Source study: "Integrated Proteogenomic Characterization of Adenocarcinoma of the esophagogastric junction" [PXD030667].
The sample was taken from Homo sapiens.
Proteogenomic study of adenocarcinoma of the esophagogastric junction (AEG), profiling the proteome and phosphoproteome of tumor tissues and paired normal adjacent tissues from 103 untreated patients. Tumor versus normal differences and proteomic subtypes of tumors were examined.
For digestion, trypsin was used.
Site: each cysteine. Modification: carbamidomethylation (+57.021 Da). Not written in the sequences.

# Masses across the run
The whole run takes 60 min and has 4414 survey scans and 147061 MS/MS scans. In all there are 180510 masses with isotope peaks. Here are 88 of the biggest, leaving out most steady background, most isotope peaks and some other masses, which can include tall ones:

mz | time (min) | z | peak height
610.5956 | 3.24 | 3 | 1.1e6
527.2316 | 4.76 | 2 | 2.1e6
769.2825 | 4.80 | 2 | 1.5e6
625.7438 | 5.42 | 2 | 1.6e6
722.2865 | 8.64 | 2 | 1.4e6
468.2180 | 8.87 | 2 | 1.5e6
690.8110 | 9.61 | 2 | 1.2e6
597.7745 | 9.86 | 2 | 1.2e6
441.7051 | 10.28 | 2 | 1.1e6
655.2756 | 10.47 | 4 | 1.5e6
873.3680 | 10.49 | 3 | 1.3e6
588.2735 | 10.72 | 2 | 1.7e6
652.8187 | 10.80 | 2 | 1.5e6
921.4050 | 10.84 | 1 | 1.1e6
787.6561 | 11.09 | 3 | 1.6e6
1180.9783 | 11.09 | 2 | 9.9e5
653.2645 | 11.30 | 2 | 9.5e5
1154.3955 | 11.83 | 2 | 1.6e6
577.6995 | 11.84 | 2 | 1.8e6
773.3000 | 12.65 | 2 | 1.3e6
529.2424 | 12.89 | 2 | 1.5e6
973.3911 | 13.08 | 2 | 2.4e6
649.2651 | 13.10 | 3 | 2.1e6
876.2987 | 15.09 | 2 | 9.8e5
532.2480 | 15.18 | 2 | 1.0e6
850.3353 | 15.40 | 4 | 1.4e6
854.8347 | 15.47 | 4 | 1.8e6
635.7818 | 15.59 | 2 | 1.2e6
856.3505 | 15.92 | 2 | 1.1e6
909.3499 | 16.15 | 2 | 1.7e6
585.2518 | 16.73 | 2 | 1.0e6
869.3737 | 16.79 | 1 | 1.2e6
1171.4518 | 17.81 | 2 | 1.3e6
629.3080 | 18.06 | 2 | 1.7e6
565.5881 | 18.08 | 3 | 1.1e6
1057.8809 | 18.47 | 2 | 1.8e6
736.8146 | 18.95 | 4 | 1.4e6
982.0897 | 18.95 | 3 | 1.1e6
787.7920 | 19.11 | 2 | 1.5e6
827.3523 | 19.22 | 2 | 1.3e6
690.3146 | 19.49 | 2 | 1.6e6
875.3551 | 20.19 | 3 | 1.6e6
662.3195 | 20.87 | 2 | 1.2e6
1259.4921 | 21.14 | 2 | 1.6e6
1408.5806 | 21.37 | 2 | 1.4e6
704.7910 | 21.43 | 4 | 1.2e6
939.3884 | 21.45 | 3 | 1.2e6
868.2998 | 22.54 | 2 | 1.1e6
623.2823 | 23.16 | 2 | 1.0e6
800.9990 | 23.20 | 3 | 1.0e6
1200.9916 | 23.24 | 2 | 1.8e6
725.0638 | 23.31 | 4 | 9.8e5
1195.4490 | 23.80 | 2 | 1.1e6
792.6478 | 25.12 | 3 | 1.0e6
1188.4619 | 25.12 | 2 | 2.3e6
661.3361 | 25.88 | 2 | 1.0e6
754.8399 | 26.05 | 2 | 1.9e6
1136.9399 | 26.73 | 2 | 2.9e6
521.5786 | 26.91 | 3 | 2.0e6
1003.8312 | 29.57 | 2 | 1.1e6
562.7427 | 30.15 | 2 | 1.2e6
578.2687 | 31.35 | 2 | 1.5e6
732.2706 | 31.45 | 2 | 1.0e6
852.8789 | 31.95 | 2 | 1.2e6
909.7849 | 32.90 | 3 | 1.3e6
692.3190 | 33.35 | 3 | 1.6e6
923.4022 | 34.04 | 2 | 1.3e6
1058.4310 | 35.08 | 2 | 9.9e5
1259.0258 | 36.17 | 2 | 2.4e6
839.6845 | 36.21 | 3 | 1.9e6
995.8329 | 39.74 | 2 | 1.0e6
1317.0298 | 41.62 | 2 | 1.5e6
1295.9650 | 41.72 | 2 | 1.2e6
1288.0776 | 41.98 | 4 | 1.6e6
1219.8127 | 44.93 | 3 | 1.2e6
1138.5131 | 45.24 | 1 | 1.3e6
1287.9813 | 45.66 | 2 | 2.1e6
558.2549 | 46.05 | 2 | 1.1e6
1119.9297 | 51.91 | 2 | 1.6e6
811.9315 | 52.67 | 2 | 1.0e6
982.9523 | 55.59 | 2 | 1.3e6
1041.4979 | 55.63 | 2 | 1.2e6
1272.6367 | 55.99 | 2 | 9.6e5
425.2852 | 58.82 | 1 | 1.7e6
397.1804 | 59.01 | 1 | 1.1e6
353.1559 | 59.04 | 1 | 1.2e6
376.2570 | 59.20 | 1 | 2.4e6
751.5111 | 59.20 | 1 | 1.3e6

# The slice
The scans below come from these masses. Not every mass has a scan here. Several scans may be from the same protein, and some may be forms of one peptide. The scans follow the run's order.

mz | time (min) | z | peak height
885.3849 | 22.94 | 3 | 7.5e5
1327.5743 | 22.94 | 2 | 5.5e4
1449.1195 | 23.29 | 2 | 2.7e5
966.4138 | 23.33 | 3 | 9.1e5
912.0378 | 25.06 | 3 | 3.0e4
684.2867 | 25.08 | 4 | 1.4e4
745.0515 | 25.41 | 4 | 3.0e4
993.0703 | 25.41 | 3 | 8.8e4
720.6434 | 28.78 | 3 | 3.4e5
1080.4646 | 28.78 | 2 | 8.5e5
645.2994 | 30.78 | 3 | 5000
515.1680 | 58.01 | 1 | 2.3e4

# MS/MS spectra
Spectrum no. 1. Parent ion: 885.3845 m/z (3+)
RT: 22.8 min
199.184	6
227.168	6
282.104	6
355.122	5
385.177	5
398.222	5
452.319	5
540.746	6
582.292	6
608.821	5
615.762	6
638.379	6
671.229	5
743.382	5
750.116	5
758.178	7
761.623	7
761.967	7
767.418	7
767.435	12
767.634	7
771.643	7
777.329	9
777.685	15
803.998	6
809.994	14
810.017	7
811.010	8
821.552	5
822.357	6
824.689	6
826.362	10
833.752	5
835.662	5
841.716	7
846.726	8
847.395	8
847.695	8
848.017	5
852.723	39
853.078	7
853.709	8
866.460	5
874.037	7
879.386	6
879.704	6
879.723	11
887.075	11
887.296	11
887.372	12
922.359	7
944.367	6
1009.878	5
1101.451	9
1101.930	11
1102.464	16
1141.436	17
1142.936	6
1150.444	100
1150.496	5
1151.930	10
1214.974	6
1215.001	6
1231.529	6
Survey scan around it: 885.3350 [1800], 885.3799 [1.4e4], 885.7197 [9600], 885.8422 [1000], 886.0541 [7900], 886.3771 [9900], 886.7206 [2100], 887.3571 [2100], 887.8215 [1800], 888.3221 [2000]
Candidate peptides:
#1 LLKPGEEPSEY(ph)TDEEDTKDHNK - 35%
#2 LLKPGEEPS(ph)EYTDEEDTKDHNK - 20%
#3 LLKPGEEPSEYT(ph)DEEDTKDHNK - 20%
#4 LLKPGEEPSEYTDEEDT(ph)KDHNK - 15%
Protein: Membrane-associated progesterone receptor component 2 (PGRMC2, O15173)
Fragment ions (top candidate):
199.184	6 (a2)
227.168	6 (unassigned)
282.104	6 (unassigned)
355.122	5 (unassigned)
385.177	5 (unassigned)
398.222	5 (y3)
452.319	5 (b4)
540.746	6 (unassigned)
582.292	6 (unassigned)
608.821	5 (unassigned)
615.762	6 (y10²⁺)
638.379	6 (b6)
671.229	5 (unassigned)
743.382	5 (unassigned)
750.116	5 (unassigned)
758.178	7 (unassigned)
761.623	7 (unassigned)
761.967	7 (unassigned)
767.418	7 (unassigned)
767.435	12 (b7)
767.634	7 (unassigned)
771.643	7 (unassigned)
777.329	9 (unassigned)
777.685	15 (unassigned)
803.998	6 (unassigned)
809.994	14 (y20³⁺)
810.017	7 (unassigned)
811.010	8 (unassigned)
821.552	5 (unassigned)
822.357	6 (unassigned)
824.689	6 (unassigned)
826.362	10 (unassigned)
833.752	5 (unassigned)
835.662	5 (unassigned)
841.716	7 (unassigned)
846.726	8 (unassigned)
847.395	8 (unassigned)
847.695	8 (y21³⁺)
848.017	5 (unassigned)
852.723	39 (p-H3PO4³⁺)
853.078	7 (unassigned)
853.709	8 (unassigned)
866.460	5 (unassigned)
874.037	7 (unassigned)
879.386	6 (p-H2O³⁺)
879.704	6 (p-NH3³⁺)
879.723	11 (p-H2O³⁺ 13C)
887.075	11 (unassigned)
887.296	11 (unassigned)
887.372	12 (unassigned)
922.359	7 (unassigned)
944.367	6 (y15²⁺)
1009.878	5 (unassigned)
1101.451	9 (unassigned)
1101.930	11 (y18²⁺)
1102.464	16 (unassigned)
1141.436	17 (y19-H2O²⁺)
1142.936	6 (unassigned)
1150.444	100 (y19²⁺)
1150.496	5 (unassigned)
1151.930	10 (unassigned)
1214.974	6 (unassigned)
1215.001	6 (unassigned)
1231.529	6 (unassigned)

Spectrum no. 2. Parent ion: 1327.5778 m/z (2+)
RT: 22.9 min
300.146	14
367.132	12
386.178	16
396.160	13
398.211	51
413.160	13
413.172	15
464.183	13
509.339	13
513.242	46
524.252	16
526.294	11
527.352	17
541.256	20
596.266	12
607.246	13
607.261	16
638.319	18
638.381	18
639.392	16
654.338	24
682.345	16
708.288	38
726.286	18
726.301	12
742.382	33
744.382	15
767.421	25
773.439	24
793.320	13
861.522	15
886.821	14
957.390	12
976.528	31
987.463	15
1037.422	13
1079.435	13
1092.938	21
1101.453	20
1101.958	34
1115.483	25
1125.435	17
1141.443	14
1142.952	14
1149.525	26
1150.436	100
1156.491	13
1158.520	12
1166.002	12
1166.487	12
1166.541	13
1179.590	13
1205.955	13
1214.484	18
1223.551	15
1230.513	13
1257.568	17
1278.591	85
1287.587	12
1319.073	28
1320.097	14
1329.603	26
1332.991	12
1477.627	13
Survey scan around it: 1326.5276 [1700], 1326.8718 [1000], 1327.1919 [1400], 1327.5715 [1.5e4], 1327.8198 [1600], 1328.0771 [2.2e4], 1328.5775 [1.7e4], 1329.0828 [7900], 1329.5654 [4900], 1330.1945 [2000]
Candidate peptides:
#1 LLKPGEEPS(ph)EYTDEEDTKDHNK - 65%
#2 LLKPGEEPSEYT(ph)DEEDTKDHNK - 20%
Protein: Membrane-associated progesterone receptor component 2 (PGRMC2, O15173)
Fragment ions (top candidate):
300.146	14 (unassigned)
367.132	12 (int(DHN))
386.178	16 (unassigned)
396.160	13 (unassigned)
398.211	51 (y3)
413.160	13 (int(PGEE))
413.172	15 (unassigned)
464.183	13 (unassigned)
509.339	13 (b5)
513.242	46 (y4)
524.252	16 (unassigned)
526.294	11 (unassigned)
527.352	17 (unassigned)
541.256	20 (unassigned)
596.266	12 (unassigned)
607.246	13 (unassigned)
607.261	16 (unassigned)
638.319	18 (unassigned)
638.381	18 (b6)
639.392	16 (unassigned)
654.338	24 (unassigned)
682.345	16 (unassigned)
708.288	38 (unassigned)
726.286	18 (unassigned)
726.301	12 (unassigned)
742.382	33 (y6)
744.382	15 (unassigned)
767.421	25 (b7)
773.439	24 (unassigned)
793.320	13 (unassigned)
861.522	15 (unassigned)
886.821	14 (y14-H2O²⁺)
957.390	12 (unassigned)
976.528	31 (unassigned)
987.463	15 (unassigned)
1037.422	13 (unassigned)
1079.435	13 (unassigned)
1092.938	21 (unassigned)
1101.453	20 (y19-H3PO4²⁺)
1101.958	34 (y19-H3PO4²⁺ 13C)
1115.483	25 (y9)
1125.435	17 (unassigned)
1141.443	14 (unassigned)
1142.952	14 (unassigned)
1149.525	26 (unassigned)
1150.436	100 (y19²⁺)
1156.491	13 (unassigned)
1158.520	12 (unassigned)
1166.002	12 (unassigned)
1166.487	12 (unassigned)
1166.541	13 (unassigned)
1179.590	13 (unassigned)
1205.955	13 (unassigned)
1214.484	18 (y20²⁺)
1223.551	15 (unassigned)
1230.513	13 (y10)
1257.568	17 (unassigned)
1278.591	85 (unassigned)
1287.587	12 (unassigned)
1319.073	28 (unassigned)
1320.097	14 (unassigned)
1329.603	26 (unassigned)
1332.991	12 (unassigned)
1477.627	13 (unassigned)

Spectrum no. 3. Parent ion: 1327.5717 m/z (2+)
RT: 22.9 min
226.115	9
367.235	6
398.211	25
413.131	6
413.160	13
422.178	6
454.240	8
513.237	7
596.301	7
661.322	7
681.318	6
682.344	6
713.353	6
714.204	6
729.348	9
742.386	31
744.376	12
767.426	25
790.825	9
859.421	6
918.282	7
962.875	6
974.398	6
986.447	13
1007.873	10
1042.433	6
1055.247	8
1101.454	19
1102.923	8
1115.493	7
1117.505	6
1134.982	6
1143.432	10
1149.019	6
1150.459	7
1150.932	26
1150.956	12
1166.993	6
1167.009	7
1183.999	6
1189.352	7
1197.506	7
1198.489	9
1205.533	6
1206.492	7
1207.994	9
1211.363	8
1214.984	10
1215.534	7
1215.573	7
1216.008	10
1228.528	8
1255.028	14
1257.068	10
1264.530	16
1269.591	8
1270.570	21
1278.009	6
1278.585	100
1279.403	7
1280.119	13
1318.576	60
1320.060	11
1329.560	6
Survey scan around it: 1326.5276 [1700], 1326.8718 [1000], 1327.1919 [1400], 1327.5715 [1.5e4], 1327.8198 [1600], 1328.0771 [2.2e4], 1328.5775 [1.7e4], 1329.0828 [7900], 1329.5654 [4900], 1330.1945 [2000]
Candidate peptides:
#1 LLKPGEEPS(ph)EYTDEEDTKDHNK - 55%
#2 LLKPGEEPSEYT(ph)DEEDTKDHNK - 30%
Protein: Membrane-associated progesterone receptor component 2 (PGRMC2, O15173)
Fragment ions (top candidate):
226.115	9 (unassigned)
367.235	6 (unassigned)
398.211	25 (y3)
413.131	6 (unassigned)
413.160	13 (unassigned)
422.178	6 (unassigned)
454.240	8 (unassigned)
513.237	7 (y4)
596.301	7 (unassigned)
661.322	7 (unassigned)
681.318	6 (unassigned)
682.344	6 (unassigned)
713.353	6 (unassigned)
714.204	6 (unassigned)
729.348	9 (unassigned)
742.386	31 (y6)
744.376	12 (unassigned)
767.426	25 (b7)
790.825	9 (unassigned)
859.421	6 (unassigned)
918.282	7 (unassigned)
962.875	6 (unassigned)
974.398	6 (unassigned)
986.447	13 (y8)
1007.873	10 (unassigned)
1042.433	6 (unassigned)
1055.247	8 (unassigned)
1101.454	19 (y19-H3PO4²⁺)
1102.923	8 (unassigned)
1115.493	7 (y9)
1117.505	6 (unassigned)
1134.982	6 (unassigned)
1143.432	10 (unassigned)
1149.019	6 (unassigned)
1150.459	7 (y19²⁺)
1150.932	26 (unassigned)
1150.956	12 (y19²⁺ 13C)
1166.993	6 (unassigned)
1167.009	7 (unassigned)
1183.999	6 (unassigned)
1189.352	7 (unassigned)
1197.506	7 (b20²⁺)
1198.489	9 (unassigned)
1205.533	6 (b21-H3PO4²⁺)
1206.492	7 (unassigned)
1207.994	9 (unassigned)
1211.363	8 (unassigned)
1214.984	10 (unassigned)
1215.534	7 (unassigned)
1215.573	7 (unassigned)
1216.008	10 (unassigned)
1228.528	8 (unassigned)
1255.028	14 (unassigned)
1257.068	10 (unassigned)
1264.530	16 (unassigned)
1269.591	8 (unassigned)
1270.570	21 (unassigned)
1278.009	6 (unassigned)
1278.585	100 (p-H3PO4²⁺)
1279.403	7 (unassigned)
1280.119	13 (unassigned)
1318.576	60 (p-H2O²⁺)
1320.060	11 (unassigned)
1329.560	6 (unassigned)

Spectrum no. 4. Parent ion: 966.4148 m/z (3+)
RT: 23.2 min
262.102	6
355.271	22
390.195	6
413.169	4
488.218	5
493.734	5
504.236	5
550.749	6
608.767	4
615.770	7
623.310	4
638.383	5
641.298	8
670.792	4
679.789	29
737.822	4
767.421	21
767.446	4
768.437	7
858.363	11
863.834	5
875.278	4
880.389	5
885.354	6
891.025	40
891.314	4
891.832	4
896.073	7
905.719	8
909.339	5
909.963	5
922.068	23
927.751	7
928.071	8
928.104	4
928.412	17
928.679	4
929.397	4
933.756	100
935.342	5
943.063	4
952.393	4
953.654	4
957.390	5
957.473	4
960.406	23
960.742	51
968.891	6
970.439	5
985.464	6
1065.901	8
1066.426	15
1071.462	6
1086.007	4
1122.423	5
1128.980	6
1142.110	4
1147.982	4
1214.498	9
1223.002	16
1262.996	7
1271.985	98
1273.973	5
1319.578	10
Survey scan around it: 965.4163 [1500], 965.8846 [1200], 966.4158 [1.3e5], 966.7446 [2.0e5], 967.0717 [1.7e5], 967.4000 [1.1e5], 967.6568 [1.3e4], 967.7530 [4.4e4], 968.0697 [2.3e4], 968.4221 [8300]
Candidate peptides:
#1 LLKPGEEPSEYT(ph)DEEDTKDHNKQD - 40%
#2 LLKPGEEPSEY(ph)TDEEDTKDHNKQD - 35%
#3 LLKPGEEPS(ph)EYTDEEDTKDHNKQD - 20%
Protein: Membrane-associated progesterone receptor component 2 (PGRMC2, O15173)
Fragment ions (top candidate):
262.102	6 (y2)
355.271	22 (b3)
390.195	6 (y3)
413.169	4 (unassigned)
488.218	5 (unassigned)
493.734	5 (unassigned)
504.236	5 (y4)
550.749	6 (y9²⁺)
608.767	4 (unassigned)
615.770	7 (unassigned)
623.310	4 (unassigned)
638.383	5 (b6)
641.298	8 (y5)
670.792	4 (y11-H2O²⁺)
679.789	29 (y11²⁺)
737.822	4 (unassigned)
767.421	21 (b7)
767.446	4 (unassigned)
768.437	7 (unassigned)
858.363	11 (unassigned)
863.834	5 (unassigned)
875.278	4 (unassigned)
880.389	5 (unassigned)
885.354	6 (unassigned)
891.025	40 (y22³⁺)
891.314	4 (unassigned)
891.832	4 (unassigned)
896.073	7 (unassigned)
905.719	8 (unassigned)
909.339	5 (y14²⁺)
909.963	5 (unassigned)
922.068	23 (unassigned)
927.751	7 (unassigned)
928.071	8 (unassigned)
928.104	4 (unassigned)
928.412	17 (unassigned)
928.679	4 (unassigned)
929.397	4 (unassigned)
933.756	100 (p-H3PO4³⁺)
935.342	5 (unassigned)
943.063	4 (unassigned)
952.393	4 (unassigned)
953.654	4 (unassigned)
957.390	5 (unassigned)
957.473	4 (unassigned)
960.406	23 (p-H2O³⁺)
960.742	51 (p-NH3³⁺)
968.891	6 (unassigned)
970.439	5 (unassigned)
985.464	6 (y8)
1065.901	8 (y17²⁺)
1066.426	15 (unassigned)
1071.462	6 (b18²⁺)
1086.007	4 (unassigned)
1122.423	5 (unassigned)
1128.980	6 (b19²⁺)
1142.110	4 (unassigned)
1147.982	4 (unassigned)
1214.498	9 (unassigned)
1223.002	16 (y21-H3PO4²⁺)
1262.996	7 (y21-H2O²⁺)
1271.985	98 (y21²⁺)
1273.973	5 (unassigned)
1319.578	10 (unassigned)

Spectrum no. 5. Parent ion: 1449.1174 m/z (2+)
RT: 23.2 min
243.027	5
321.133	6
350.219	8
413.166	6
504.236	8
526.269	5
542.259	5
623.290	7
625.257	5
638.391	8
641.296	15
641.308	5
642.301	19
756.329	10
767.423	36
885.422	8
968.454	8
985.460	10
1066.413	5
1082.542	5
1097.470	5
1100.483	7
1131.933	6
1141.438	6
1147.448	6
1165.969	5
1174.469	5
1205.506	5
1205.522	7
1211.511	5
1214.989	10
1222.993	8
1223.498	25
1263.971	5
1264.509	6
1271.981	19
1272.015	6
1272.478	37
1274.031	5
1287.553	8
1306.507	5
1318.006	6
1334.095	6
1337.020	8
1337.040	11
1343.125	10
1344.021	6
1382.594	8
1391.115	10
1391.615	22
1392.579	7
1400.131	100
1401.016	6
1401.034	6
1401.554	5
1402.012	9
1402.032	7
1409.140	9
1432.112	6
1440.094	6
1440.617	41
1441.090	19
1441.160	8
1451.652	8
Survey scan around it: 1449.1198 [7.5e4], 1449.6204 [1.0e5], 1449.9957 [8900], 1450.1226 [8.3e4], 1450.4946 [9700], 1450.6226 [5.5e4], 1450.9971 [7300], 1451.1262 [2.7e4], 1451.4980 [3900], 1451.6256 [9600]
Candidate peptides:
#1 LLKPGEEPS(ph)EYTDEEDTKDHNKQD - 60%
#2 LLKPGEEPSEYT(ph)DEEDTKDHNKQD - 40%
Protein: Membrane-associated progesterone receptor component 2 (PGRMC2, O15173)
Fragment ions (top candidate):
243.027	5 (unassigned)
321.133	6 (unassigned)
350.219	8 (unassigned)
413.166	6 (int(PGEE))
504.236	8 (y4)
526.269	5 (unassigned)
542.259	5 (unassigned)
623.290	7 (y5-H2O)
625.257	5 (unassigned)
638.391	8 (b6)
641.296	15 (y5)
641.308	5 (unassigned)
642.301	19 (unassigned)
756.329	10 (y6)
767.423	36 (b7)
885.422	8 (unassigned)
968.454	8 (y8-NH3)
985.460	10 (y8)
1066.413	5 (unassigned)
1082.542	5 (unassigned)
1097.470	5 (unassigned)
1100.483	7 (y9)
1131.933	6 (unassigned)
1141.438	6 (unassigned)
1147.448	6 (unassigned)
1165.969	5 (unassigned)
1174.469	5 (y20-H3PO4²⁺)
1205.506	5 (unassigned)
1205.522	7 (b21-H3PO4²⁺)
1211.511	5 (y10-H2O)
1214.989	10 (unassigned)
1222.993	8 (y21-H3PO4²⁺)
1223.498	25 (unassigned)
1263.971	5 (unassigned)
1264.509	6 (unassigned)
1271.981	19 (y21²⁺)
1272.015	6 (unassigned)
1272.478	37 (y21²⁺ 13C)
1274.031	5 (unassigned)
1287.553	8 (unassigned)
1306.507	5 (unassigned)
1318.006	6 (unassigned)
1334.095	6 (unassigned)
1337.020	8 (unassigned)
1337.040	11 (unassigned)
1343.125	10 (unassigned)
1344.021	6 (unassigned)
1382.594	8 (b23²⁺)
1391.115	10 (unassigned)
1391.615	22 (unassigned)
1392.579	7 (y23²⁺)
1400.131	100 (p-H3PO4²⁺)
1401.016	6 (unassigned)
1401.034	6 (unassigned)
1401.554	5 (unassigned)
1402.012	9 (unassigned)
1402.032	7 (unassigned)
1409.140	9 (unassigned)
1432.112	6 (unassigned)
1440.094	6 (p-H2O²⁺)
1440.617	41 (p-NH3²⁺)
1441.090	19 (unassigned)
1441.160	8 (unassigned)
1451.652	8 (unassigned)

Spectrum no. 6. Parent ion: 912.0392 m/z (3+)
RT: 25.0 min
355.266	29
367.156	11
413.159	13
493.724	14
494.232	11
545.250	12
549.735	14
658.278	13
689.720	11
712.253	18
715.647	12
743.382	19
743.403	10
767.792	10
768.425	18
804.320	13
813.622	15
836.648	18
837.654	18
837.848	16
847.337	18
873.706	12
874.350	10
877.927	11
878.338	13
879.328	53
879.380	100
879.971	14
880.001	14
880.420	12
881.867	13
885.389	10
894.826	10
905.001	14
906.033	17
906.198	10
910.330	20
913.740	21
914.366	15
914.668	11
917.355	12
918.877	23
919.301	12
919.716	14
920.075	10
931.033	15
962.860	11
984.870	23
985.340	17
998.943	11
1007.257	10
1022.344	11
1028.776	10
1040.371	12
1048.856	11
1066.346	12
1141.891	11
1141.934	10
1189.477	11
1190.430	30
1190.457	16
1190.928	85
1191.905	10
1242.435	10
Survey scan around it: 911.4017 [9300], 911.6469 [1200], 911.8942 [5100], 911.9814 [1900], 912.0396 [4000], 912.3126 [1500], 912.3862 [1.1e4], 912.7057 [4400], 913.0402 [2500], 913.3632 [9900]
Candidate peptides:
#1 LLKPGEEPS(ph)EYT(ph)DEEDTKDHNK - 15%
#2 LLKPGEEPS(ph)EY(ph)TDEEDTKDHNK - 15%
#3 LLKPGEEPSEY(ph)TDEEDT(ph)KDHNK - 10%
#4 LLKPGEEPS(ph)EYTDEEDT(ph)KDHNK - 10%
Protein: Membrane-associated progesterone receptor component 2 (PGRMC2, O15173), if the peptide is right
Fragment ions (top candidate):
355.266	29 (b3)
367.156	11 (unassigned)
413.159	13 (int(PGEE))
493.724	14 (y8²⁺)
494.232	11 (unassigned)
545.250	12 (unassigned)
549.735	14 (y9-NH3²⁺)
658.278	13 (unassigned)
689.720	11 (unassigned)
712.253	18 (unassigned)
715.647	12 (unassigned)
743.382	19 (unassigned)
743.403	10 (unassigned)
767.792	10 (unassigned)
768.425	18 (unassigned)
804.320	13 (unassigned)
813.622	15 (unassigned)
836.648	18 (y20³⁺)
837.654	18 (unassigned)
837.848	16 (unassigned)
847.337	18 (unassigned)
873.706	12 (unassigned)
874.350	10 (unassigned)
877.927	11 (unassigned)
878.338	13 (unassigned)
879.328	53 (unassigned)
879.380	100 (p-H3PO4³⁺)
879.971	14 (unassigned)
880.001	14 (unassigned)
880.420	12 (unassigned)
881.867	13 (unassigned)
885.389	10 (unassigned)
894.826	10 (unassigned)
905.001	14 (unassigned)
906.033	17 (p-H2O³⁺)
906.198	10 (unassigned)
910.330	20 (unassigned)
913.740	21 (unassigned)
914.366	15 (unassigned)
914.668	11 (unassigned)
917.355	12 (unassigned)
918.877	23 (unassigned)
919.301	12 (unassigned)
919.716	14 (unassigned)
920.075	10 (unassigned)
931.033	15 (unassigned)
962.860	11 (unassigned)
984.870	23 (unassigned)
985.340	17 (unassigned)
998.943	11 (unassigned)
1007.257	10 (unassigned)
1022.344	11 (unassigned)
1028.776	10 (unassigned)
1040.371	12 (unassigned)
1048.856	11 (y16²⁺)
1066.346	12 (unassigned)
1141.891	11 (y18²⁺)
1141.934	10 (unassigned)
1189.477	11 (unassigned)
1190.430	30 (y19²⁺)
1190.457	16 (unassigned)
1190.928	85 (y19²⁺ 13C)
1191.905	10 (unassigned)
1242.435	10 (unassigned)

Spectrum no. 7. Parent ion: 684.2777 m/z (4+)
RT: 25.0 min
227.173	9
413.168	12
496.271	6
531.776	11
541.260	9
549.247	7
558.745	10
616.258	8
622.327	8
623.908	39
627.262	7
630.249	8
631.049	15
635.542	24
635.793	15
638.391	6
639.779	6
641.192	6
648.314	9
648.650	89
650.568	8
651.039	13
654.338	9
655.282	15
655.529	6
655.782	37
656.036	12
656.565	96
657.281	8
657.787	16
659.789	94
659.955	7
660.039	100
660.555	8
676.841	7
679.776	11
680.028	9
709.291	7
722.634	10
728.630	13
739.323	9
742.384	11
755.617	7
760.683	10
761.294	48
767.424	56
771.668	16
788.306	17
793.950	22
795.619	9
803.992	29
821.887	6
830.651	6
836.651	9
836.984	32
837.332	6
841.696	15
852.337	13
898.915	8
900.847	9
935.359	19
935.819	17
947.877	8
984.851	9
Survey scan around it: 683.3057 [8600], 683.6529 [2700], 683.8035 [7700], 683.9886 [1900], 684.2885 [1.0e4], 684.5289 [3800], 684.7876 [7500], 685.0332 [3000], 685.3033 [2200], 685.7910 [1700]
Candidate peptides:
#1 LLKPGEEPS(ph)EYT(ph)DEEDTKDHNK - 55%
#2 LLKPGEEPS(ph)EYTDEEDT(ph)KDHNK - 15%
#3 LLKPGEEPS(ph)EY(ph)TDEEDTKDHNK - 5%
#4 LLKPGEEPSEY(ph)T(ph)DEEDTKDHNK - 5%
Protein: Membrane-associated progesterone receptor component 2 (PGRMC2, O15173)
Fragment ions (top candidate):
227.173	9 (b2)
413.168	12 (unassigned)
496.271	6 (unassigned)
531.776	11 (b10-H3PO4²⁺)
541.260	9 (unassigned)
549.247	7 (y9-H2O²⁺)
558.745	10 (unassigned)
616.258	8 (unassigned)
622.327	8 (unassigned)
623.908	39 (unassigned)
627.262	7 (unassigned)
630.249	8 (unassigned)
631.049	15 (unassigned)
635.542	24 (unassigned)
635.793	15 (unassigned)
638.391	6 (b6)
639.779	6 (unassigned)
641.192	6 (unassigned)
648.314	9 (unassigned)
648.650	89 (unassigned)
650.568	8 (unassigned)
651.039	13 (unassigned)
654.338	9 (unassigned)
655.282	15 (unassigned)
655.529	6 (unassigned)
655.782	37 (unassigned)
656.036	12 (unassigned)
656.565	96 (y15³⁺)
657.281	8 (y11-H3PO4²⁺)
657.787	16 (unassigned)
659.789	94 (p-H3PO4⁴⁺)
659.955	7 (unassigned)
660.039	100 (p-H3PO4⁴⁺ 13C)
660.555	8 (unassigned)
676.841	7 (unassigned)
679.776	11 (p-H2O⁴⁺)
680.028	9 (p-NH3⁴⁺)
709.291	7 (unassigned)
722.634	10 (unassigned)
728.630	13 (unassigned)
739.323	9 (unassigned)
742.384	11 (y6)
755.617	7 (unassigned)
760.683	10 (unassigned)
761.294	48 (unassigned)
767.424	56 (b7)
771.668	16 (unassigned)
788.306	17 (unassigned)
793.950	22 (y19³⁺)
795.619	9 (unassigned)
803.992	29 (unassigned)
821.887	6 (unassigned)
830.651	6 (unassigned)
836.651	9 (y20³⁺)
836.984	32 (unassigned)
837.332	6 (unassigned)
841.696	15 (unassigned)
852.337	13 (unassigned)
898.915	8 (unassigned)
900.847	9 (unassigned)
935.359	19 (y15-H3PO4²⁺)
935.819	17 (y14²⁺)
947.877	8 (b16-H3PO4²⁺)
984.851	9 (unassigned)

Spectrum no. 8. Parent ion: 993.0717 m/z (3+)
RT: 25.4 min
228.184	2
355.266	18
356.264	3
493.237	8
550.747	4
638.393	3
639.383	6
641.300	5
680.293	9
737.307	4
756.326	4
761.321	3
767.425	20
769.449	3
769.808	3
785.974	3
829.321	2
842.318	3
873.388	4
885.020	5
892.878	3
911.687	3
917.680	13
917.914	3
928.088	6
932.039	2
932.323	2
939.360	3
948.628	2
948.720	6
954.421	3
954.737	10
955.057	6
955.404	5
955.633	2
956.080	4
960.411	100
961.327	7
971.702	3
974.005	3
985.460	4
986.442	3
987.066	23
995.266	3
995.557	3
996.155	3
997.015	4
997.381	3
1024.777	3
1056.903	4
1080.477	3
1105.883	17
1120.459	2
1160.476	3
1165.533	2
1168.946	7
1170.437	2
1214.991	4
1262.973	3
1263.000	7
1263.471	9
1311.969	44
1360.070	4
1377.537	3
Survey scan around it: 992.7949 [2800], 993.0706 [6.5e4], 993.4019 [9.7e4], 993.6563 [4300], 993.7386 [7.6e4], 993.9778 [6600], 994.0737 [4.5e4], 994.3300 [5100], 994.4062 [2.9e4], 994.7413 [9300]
Candidate peptides:
#1 LLKPGEEPS(ph)EYT(ph)DEEDTKDHNKQD - 50%
#2 LLKPGEEPS(ph)EY(ph)TDEEDTKDHNKQD - 25%
#3 LLKPGEEPSEY(ph)T(ph)DEEDTKDHNKQD - 15%
Protein: Membrane-associated progesterone receptor component 2 (PGRMC2, O15173)
Fragment ions (top candidate):
228.184	2 (unassigned)
355.266	18 (b3)
356.264	3 (unassigned)
493.237	8 (y8²⁺)
550.747	4 (y9²⁺)
638.393	3 (b6)
639.383	6 (unassigned)
641.300	5 (y5)
680.293	9 (unassigned)
737.307	4 (y12²⁺)
756.326	4 (y6)
761.321	3 (b13-H3PO4²⁺)
767.425	20 (b7)
769.449	3 (unassigned)
769.808	3 (unassigned)
785.974	3 (unassigned)
829.321	2 (unassigned)
842.318	3 (unassigned)
873.388	4 (unassigned)
885.020	5 (unassigned)
892.878	3 (unassigned)
911.687	3 (unassigned)
917.680	13 (y22³⁺)
917.914	3 (unassigned)
928.088	6 (unassigned)
932.039	2 (unassigned)
932.323	2 (unassigned)
939.360	3 (b15²⁺)
948.628	2 (unassigned)
948.720	6 (unassigned)
954.421	3 (unassigned)
954.737	10 (unassigned)
955.057	6 (unassigned)
955.404	5 (unassigned)
955.633	2 (unassigned)
956.080	4 (unassigned)
960.411	100 (p-H3PO4³⁺)
961.327	7 (unassigned)
971.702	3 (unassigned)
974.005	3 (unassigned)
985.460	4 (y8)
986.442	3 (unassigned)
987.066	23 (p-H2O³⁺)
995.266	3 (unassigned)
995.557	3 (unassigned)
996.155	3 (unassigned)
997.015	4 (unassigned)
997.381	3 (unassigned)
1024.777	3 (unassigned)
1056.903	4 (y17-H3PO4²⁺)
1080.477	3 (unassigned)
1105.883	17 (y17²⁺)
1120.459	2 (unassigned)
1160.476	3 (unassigned)
1165.533	2 (unassigned)
1168.946	7 (b19²⁺)
1170.437	2 (y18²⁺)
1214.991	4 (unassigned)
1262.973	3 (y21-H3PO4²⁺)
1263.000	7 (unassigned)
1263.471	9 (y20²⁺)
1311.969	44 (y21²⁺)
1360.070	4 (unassigned)
1377.537	3 (unassigned)

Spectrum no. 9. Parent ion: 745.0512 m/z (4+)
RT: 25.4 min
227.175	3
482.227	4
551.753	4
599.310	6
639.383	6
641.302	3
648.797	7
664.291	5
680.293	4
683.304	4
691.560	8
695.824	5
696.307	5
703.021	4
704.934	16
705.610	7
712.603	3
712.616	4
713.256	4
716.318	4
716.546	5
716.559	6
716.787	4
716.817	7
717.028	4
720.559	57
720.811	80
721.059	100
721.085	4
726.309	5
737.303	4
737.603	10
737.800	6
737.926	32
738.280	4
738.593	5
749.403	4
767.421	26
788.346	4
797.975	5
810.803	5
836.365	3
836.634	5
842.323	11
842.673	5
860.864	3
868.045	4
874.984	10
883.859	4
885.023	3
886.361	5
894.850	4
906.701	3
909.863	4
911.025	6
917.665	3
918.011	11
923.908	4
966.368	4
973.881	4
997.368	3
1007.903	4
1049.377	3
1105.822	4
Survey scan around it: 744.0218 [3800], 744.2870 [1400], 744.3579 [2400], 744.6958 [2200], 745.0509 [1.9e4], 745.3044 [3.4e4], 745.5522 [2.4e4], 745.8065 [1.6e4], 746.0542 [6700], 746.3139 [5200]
Candidate peptides:
#1 LLKPGEEPS(ph)EY(ph)TDEEDTKDHNKQD - 35%
#2 LLKPGEEPS(ph)EYT(ph)DEEDTKDHNKQD - 30%
#3 LLKPGEEPS(ph)EYTDEEDT(ph)KDHNKQD - 10%
#4 LLKPGEEPSEY(ph)T(ph)DEEDTKDHNKQD - 5%
Protein: Membrane-associated progesterone receptor component 2 (PGRMC2, O15173), if the peptide is right
Fragment ions (top candidate):
227.175	3 (b2)
482.227	4 (unassigned)
551.753	4 (unassigned)
599.310	6 (unassigned)
639.383	6 (unassigned)
641.302	3 (y5)
648.797	7 (unassigned)
664.291	5 (unassigned)
680.293	4 (unassigned)
683.304	4 (unassigned)
691.560	8 (unassigned)
695.824	5 (unassigned)
696.307	5 (unassigned)
703.021	4 (unassigned)
704.934	16 (unassigned)
705.610	7 (unassigned)
712.603	3 (unassigned)
712.616	4 (unassigned)
713.256	4 (unassigned)
716.318	4 (unassigned)
716.546	5 (unassigned)
716.559	6 (unassigned)
716.787	4 (y23⁴⁺)
716.817	7 (unassigned)
717.028	4 (unassigned)
720.559	57 (p-H3PO4⁴⁺)
720.811	80 (p-H3PO4⁴⁺ 13C)
721.059	100 (p-H3PO4⁴⁺ 13C2)
721.085	4 (unassigned)
726.309	5 (unassigned)
737.303	4 (y12²⁺)
737.603	10 (y17³⁺)
737.800	6 (y12²⁺ 13C)
737.926	32 (unassigned)
738.280	4 (unassigned)
738.593	5 (unassigned)
749.403	4 (unassigned)
767.421	26 (b7)
788.346	4 (unassigned)
797.975	5 (unassigned)
810.803	5 (unassigned)
836.365	3 (unassigned)
836.634	5 (unassigned)
842.323	11 (unassigned)
842.673	5 (unassigned)
860.864	3 (unassigned)
868.045	4 (unassigned)
874.984	10 (y21³⁺)
883.859	4 (unassigned)
885.023	3 (unassigned)
886.361	5 (unassigned)
894.850	4 (unassigned)
906.701	3 (unassigned)
909.863	4 (unassigned)
911.025	6 (unassigned)
917.665	3 (y22³⁺)
918.011	11 (unassigned)
923.908	4 (unassigned)
966.368	4 (unassigned)
973.881	4 (y15²⁺)
997.368	3 (unassigned)
1007.903	4 (unassigned)
1049.377	3 (unassigned)
1105.822	4 (unassigned)

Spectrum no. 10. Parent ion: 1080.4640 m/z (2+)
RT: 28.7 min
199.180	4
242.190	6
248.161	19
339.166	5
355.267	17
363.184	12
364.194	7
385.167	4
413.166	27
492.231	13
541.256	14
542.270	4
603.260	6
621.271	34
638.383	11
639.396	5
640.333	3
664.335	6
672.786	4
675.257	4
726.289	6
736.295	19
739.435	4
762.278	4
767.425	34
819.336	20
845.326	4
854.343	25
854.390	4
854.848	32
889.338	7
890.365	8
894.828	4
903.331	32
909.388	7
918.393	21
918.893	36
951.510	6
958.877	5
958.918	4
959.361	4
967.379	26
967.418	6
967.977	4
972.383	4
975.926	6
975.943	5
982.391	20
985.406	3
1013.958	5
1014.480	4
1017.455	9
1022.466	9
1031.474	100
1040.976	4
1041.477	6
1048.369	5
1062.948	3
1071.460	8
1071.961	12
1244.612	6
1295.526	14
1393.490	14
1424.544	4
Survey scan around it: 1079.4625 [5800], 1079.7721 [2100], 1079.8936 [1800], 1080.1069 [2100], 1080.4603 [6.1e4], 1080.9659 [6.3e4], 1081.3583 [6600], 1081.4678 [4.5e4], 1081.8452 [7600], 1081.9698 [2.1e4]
Candidate peptides:
#1 LLKPGEEPSEYT(ph)DEEDTK - 98%
Protein: Membrane-associated progesterone receptor component 2 (PGRMC2, O15173)
Fragment ions:
199.180	4 (a2)
242.190	6 (unassigned)
248.161	19 (y2)
339.166	5 (unassigned)
355.267	17 (b3)
363.184	12 (y3)
364.194	7 (unassigned)
385.167	4 (unassigned)
413.166	27 (int(PGEE))
492.231	13 (y4)
541.256	14 (unassigned)
542.270	4 (unassigned)
603.260	6 (y5-H2O)
621.271	34 (y5)
638.383	11 (b6)
639.396	5 (unassigned)
640.333	3 (unassigned)
664.335	6 (unassigned)
672.786	4 (unassigned)
675.257	4 (unassigned)
726.289	6 (unassigned)
736.295	19 (y6)
739.435	4 (a7)
762.278	4 (unassigned)
767.425	34 (b7)
819.336	20 (y7-H3PO4)
845.326	4 (unassigned)
854.343	25 (y15-H3PO4²⁺)
854.390	4 (unassigned)
854.848	32 (y15-H3PO4²⁺ 13C)
889.338	7 (unassigned)
890.365	8 (b15-H2O²⁺)
894.828	4 (y15-NH3²⁺)
903.331	32 (y15²⁺)
909.388	7 (unassigned)
918.393	21 (y16-H3PO4²⁺)
918.893	36 (y16-H3PO4²⁺ 13C)
951.510	6 (b9)
958.877	5 (y16-NH3²⁺)
958.918	4 (unassigned)
959.361	4 (unassigned)
967.379	26 (y16²⁺)
967.418	6 (unassigned)
967.977	4 (unassigned)
972.383	4 (unassigned)
975.926	6 (unassigned)
975.943	5 (unassigned)
982.391	20 (y8-H3PO4)
985.406	3 (unassigned)
1013.958	5 (unassigned)
1014.480	4 (unassigned)
1017.455	9 (unassigned)
1022.466	9 (unassigned)
1031.474	100 (p-H3PO4²⁺)
1040.976	4 (unassigned)
1041.477	6 (unassigned)
1048.369	5 (unassigned)
1062.948	3 (unassigned)
1071.460	8 (p-H2O²⁺)
1071.961	12 (p-NH3²⁺)
1244.612	6 (unassigned)
1295.526	14 (y11-H3PO4)
1393.490	14 (y11)
1424.544	4 (y12-H3PO4)

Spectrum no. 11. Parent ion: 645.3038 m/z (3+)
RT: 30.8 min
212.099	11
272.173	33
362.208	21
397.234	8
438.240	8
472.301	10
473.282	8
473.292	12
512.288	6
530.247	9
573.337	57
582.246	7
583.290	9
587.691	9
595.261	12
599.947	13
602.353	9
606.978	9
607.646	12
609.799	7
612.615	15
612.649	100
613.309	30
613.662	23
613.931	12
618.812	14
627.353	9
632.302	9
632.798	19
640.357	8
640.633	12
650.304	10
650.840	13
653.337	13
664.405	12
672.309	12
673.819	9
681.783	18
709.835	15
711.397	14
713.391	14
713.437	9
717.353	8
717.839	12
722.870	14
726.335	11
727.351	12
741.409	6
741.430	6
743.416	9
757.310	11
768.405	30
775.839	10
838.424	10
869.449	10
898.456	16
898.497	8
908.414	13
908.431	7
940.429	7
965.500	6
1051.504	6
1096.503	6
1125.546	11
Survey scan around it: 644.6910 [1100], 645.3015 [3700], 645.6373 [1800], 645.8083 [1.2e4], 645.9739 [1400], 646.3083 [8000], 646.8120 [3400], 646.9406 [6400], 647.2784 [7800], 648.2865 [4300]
Candidate peptides:
#1 RGLGAGAGAGEES(ph)PATSLPR - 99%
Protein: Membrane-associated progesterone receptor component 2 (PGRMC2, O15173)
Fragment ions:
212.099	11 (unassigned)
272.173	33 (y2)
362.208	21 (y7-H2O²⁺)
397.234	8 (unassigned)
438.240	8 (b5-NH3)
472.301	10 (unassigned)
473.282	8 (unassigned)
473.292	12 (unassigned)
512.288	6 (b6)
530.247	9 (unassigned)
573.337	57 (y5)
582.246	7 (unassigned)
583.290	9 (unassigned)
587.691	9 (unassigned)
595.261	12 (unassigned)
599.947	13 (unassigned)
602.353	9 (unassigned)
606.978	9 (unassigned)
607.646	12 (unassigned)
609.799	7 (unassigned)
612.615	15 (unassigned)
612.649	100 (p-H3PO4³⁺)
613.309	30 (unassigned)
613.662	23 (unassigned)
613.931	12 (unassigned)
618.812	14 (unassigned)
627.353	9 (y6-NH3)
632.302	9 (b15-H3PO4²⁺)
632.798	19 (unassigned)
640.357	8 (b8)
640.633	12 (unassigned)
650.304	10 (unassigned)
650.840	13 (unassigned)
653.337	13 (unassigned)
664.405	12 (unassigned)
672.309	12 (unassigned)
673.819	9 (unassigned)
681.783	18 (unassigned)
709.835	15 (unassigned)
711.397	14 (b9)
713.391	14 (unassigned)
713.437	9 (unassigned)
717.353	8 (unassigned)
717.839	12 (unassigned)
722.870	14 (unassigned)
726.335	11 (b17-H3PO4²⁺)
727.351	12 (unassigned)
741.409	6 (unassigned)
741.430	6 (y7)
743.416	9 (unassigned)
757.310	11 (unassigned)
768.405	30 (b10)
775.839	10 (y16²⁺)
838.424	10 (unassigned)
869.449	10 (unassigned)
898.456	16 (unassigned)
898.497	8 (unassigned)
908.414	13 (unassigned)
908.431	7 (y8)
940.429	7 (unassigned)
965.500	6 (unassigned)
1051.504	6 (unassigned)
1096.503	6 (unassigned)
1125.546	11 (y11-H3PO4)

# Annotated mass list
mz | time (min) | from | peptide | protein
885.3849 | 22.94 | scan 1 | LLKPGEEPSEY(ph)TDEEDTKDHNK (site uncertain) | PGRMC2
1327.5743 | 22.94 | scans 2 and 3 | LLKPGEEPS(ph)EYTDEEDTKDHNK (site uncertain) | PGRMC2
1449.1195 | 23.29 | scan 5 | LLKPGEEPS(ph)EYTDEEDTKDHNKQD (site uncertain) | PGRMC2
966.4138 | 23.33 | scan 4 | LLKPGEEPSEYT(ph)DEEDTKDHNKQD (site uncertain) | PGRMC2
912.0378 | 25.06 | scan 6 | LLKPGEEPS(ph)EYT(ph)DEEDTKDHNK (only a guess) | PGRMC2, if the peptide is right
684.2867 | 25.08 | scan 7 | LLKPGEEPS(ph)EYT(ph)DEEDTKDHNK (site uncertain) | PGRMC2
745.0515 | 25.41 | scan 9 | LLKPGEEPS(ph)EY(ph)TDEEDTKDHNKQD (only a guess) | PGRMC2, if the peptide is right
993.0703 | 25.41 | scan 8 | LLKPGEEPS(ph)EYT(ph)DEEDTKDHNKQD (site uncertain) | PGRMC2
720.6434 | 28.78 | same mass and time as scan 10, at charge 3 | LLKPGEEPSEYT(ph)DEEDTK | PGRMC2
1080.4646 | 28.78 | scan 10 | LLKPGEEPSEYT(ph)DEEDTK | PGRMC2
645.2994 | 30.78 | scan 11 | RGLGAGAGAGEES(ph)PATSLPR | PGRMC2
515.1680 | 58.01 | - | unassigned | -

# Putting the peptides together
- Scans 1, 2, 3, 4, 5, 7, 8, 10 and 11: 4 peptides of Membrane-associated progesterone receptor component 2 (PGRMC2, O15173). These scans cover residues 78-97 and 200-223 of its 223 residues. Scans 6 and 9 may belong here too.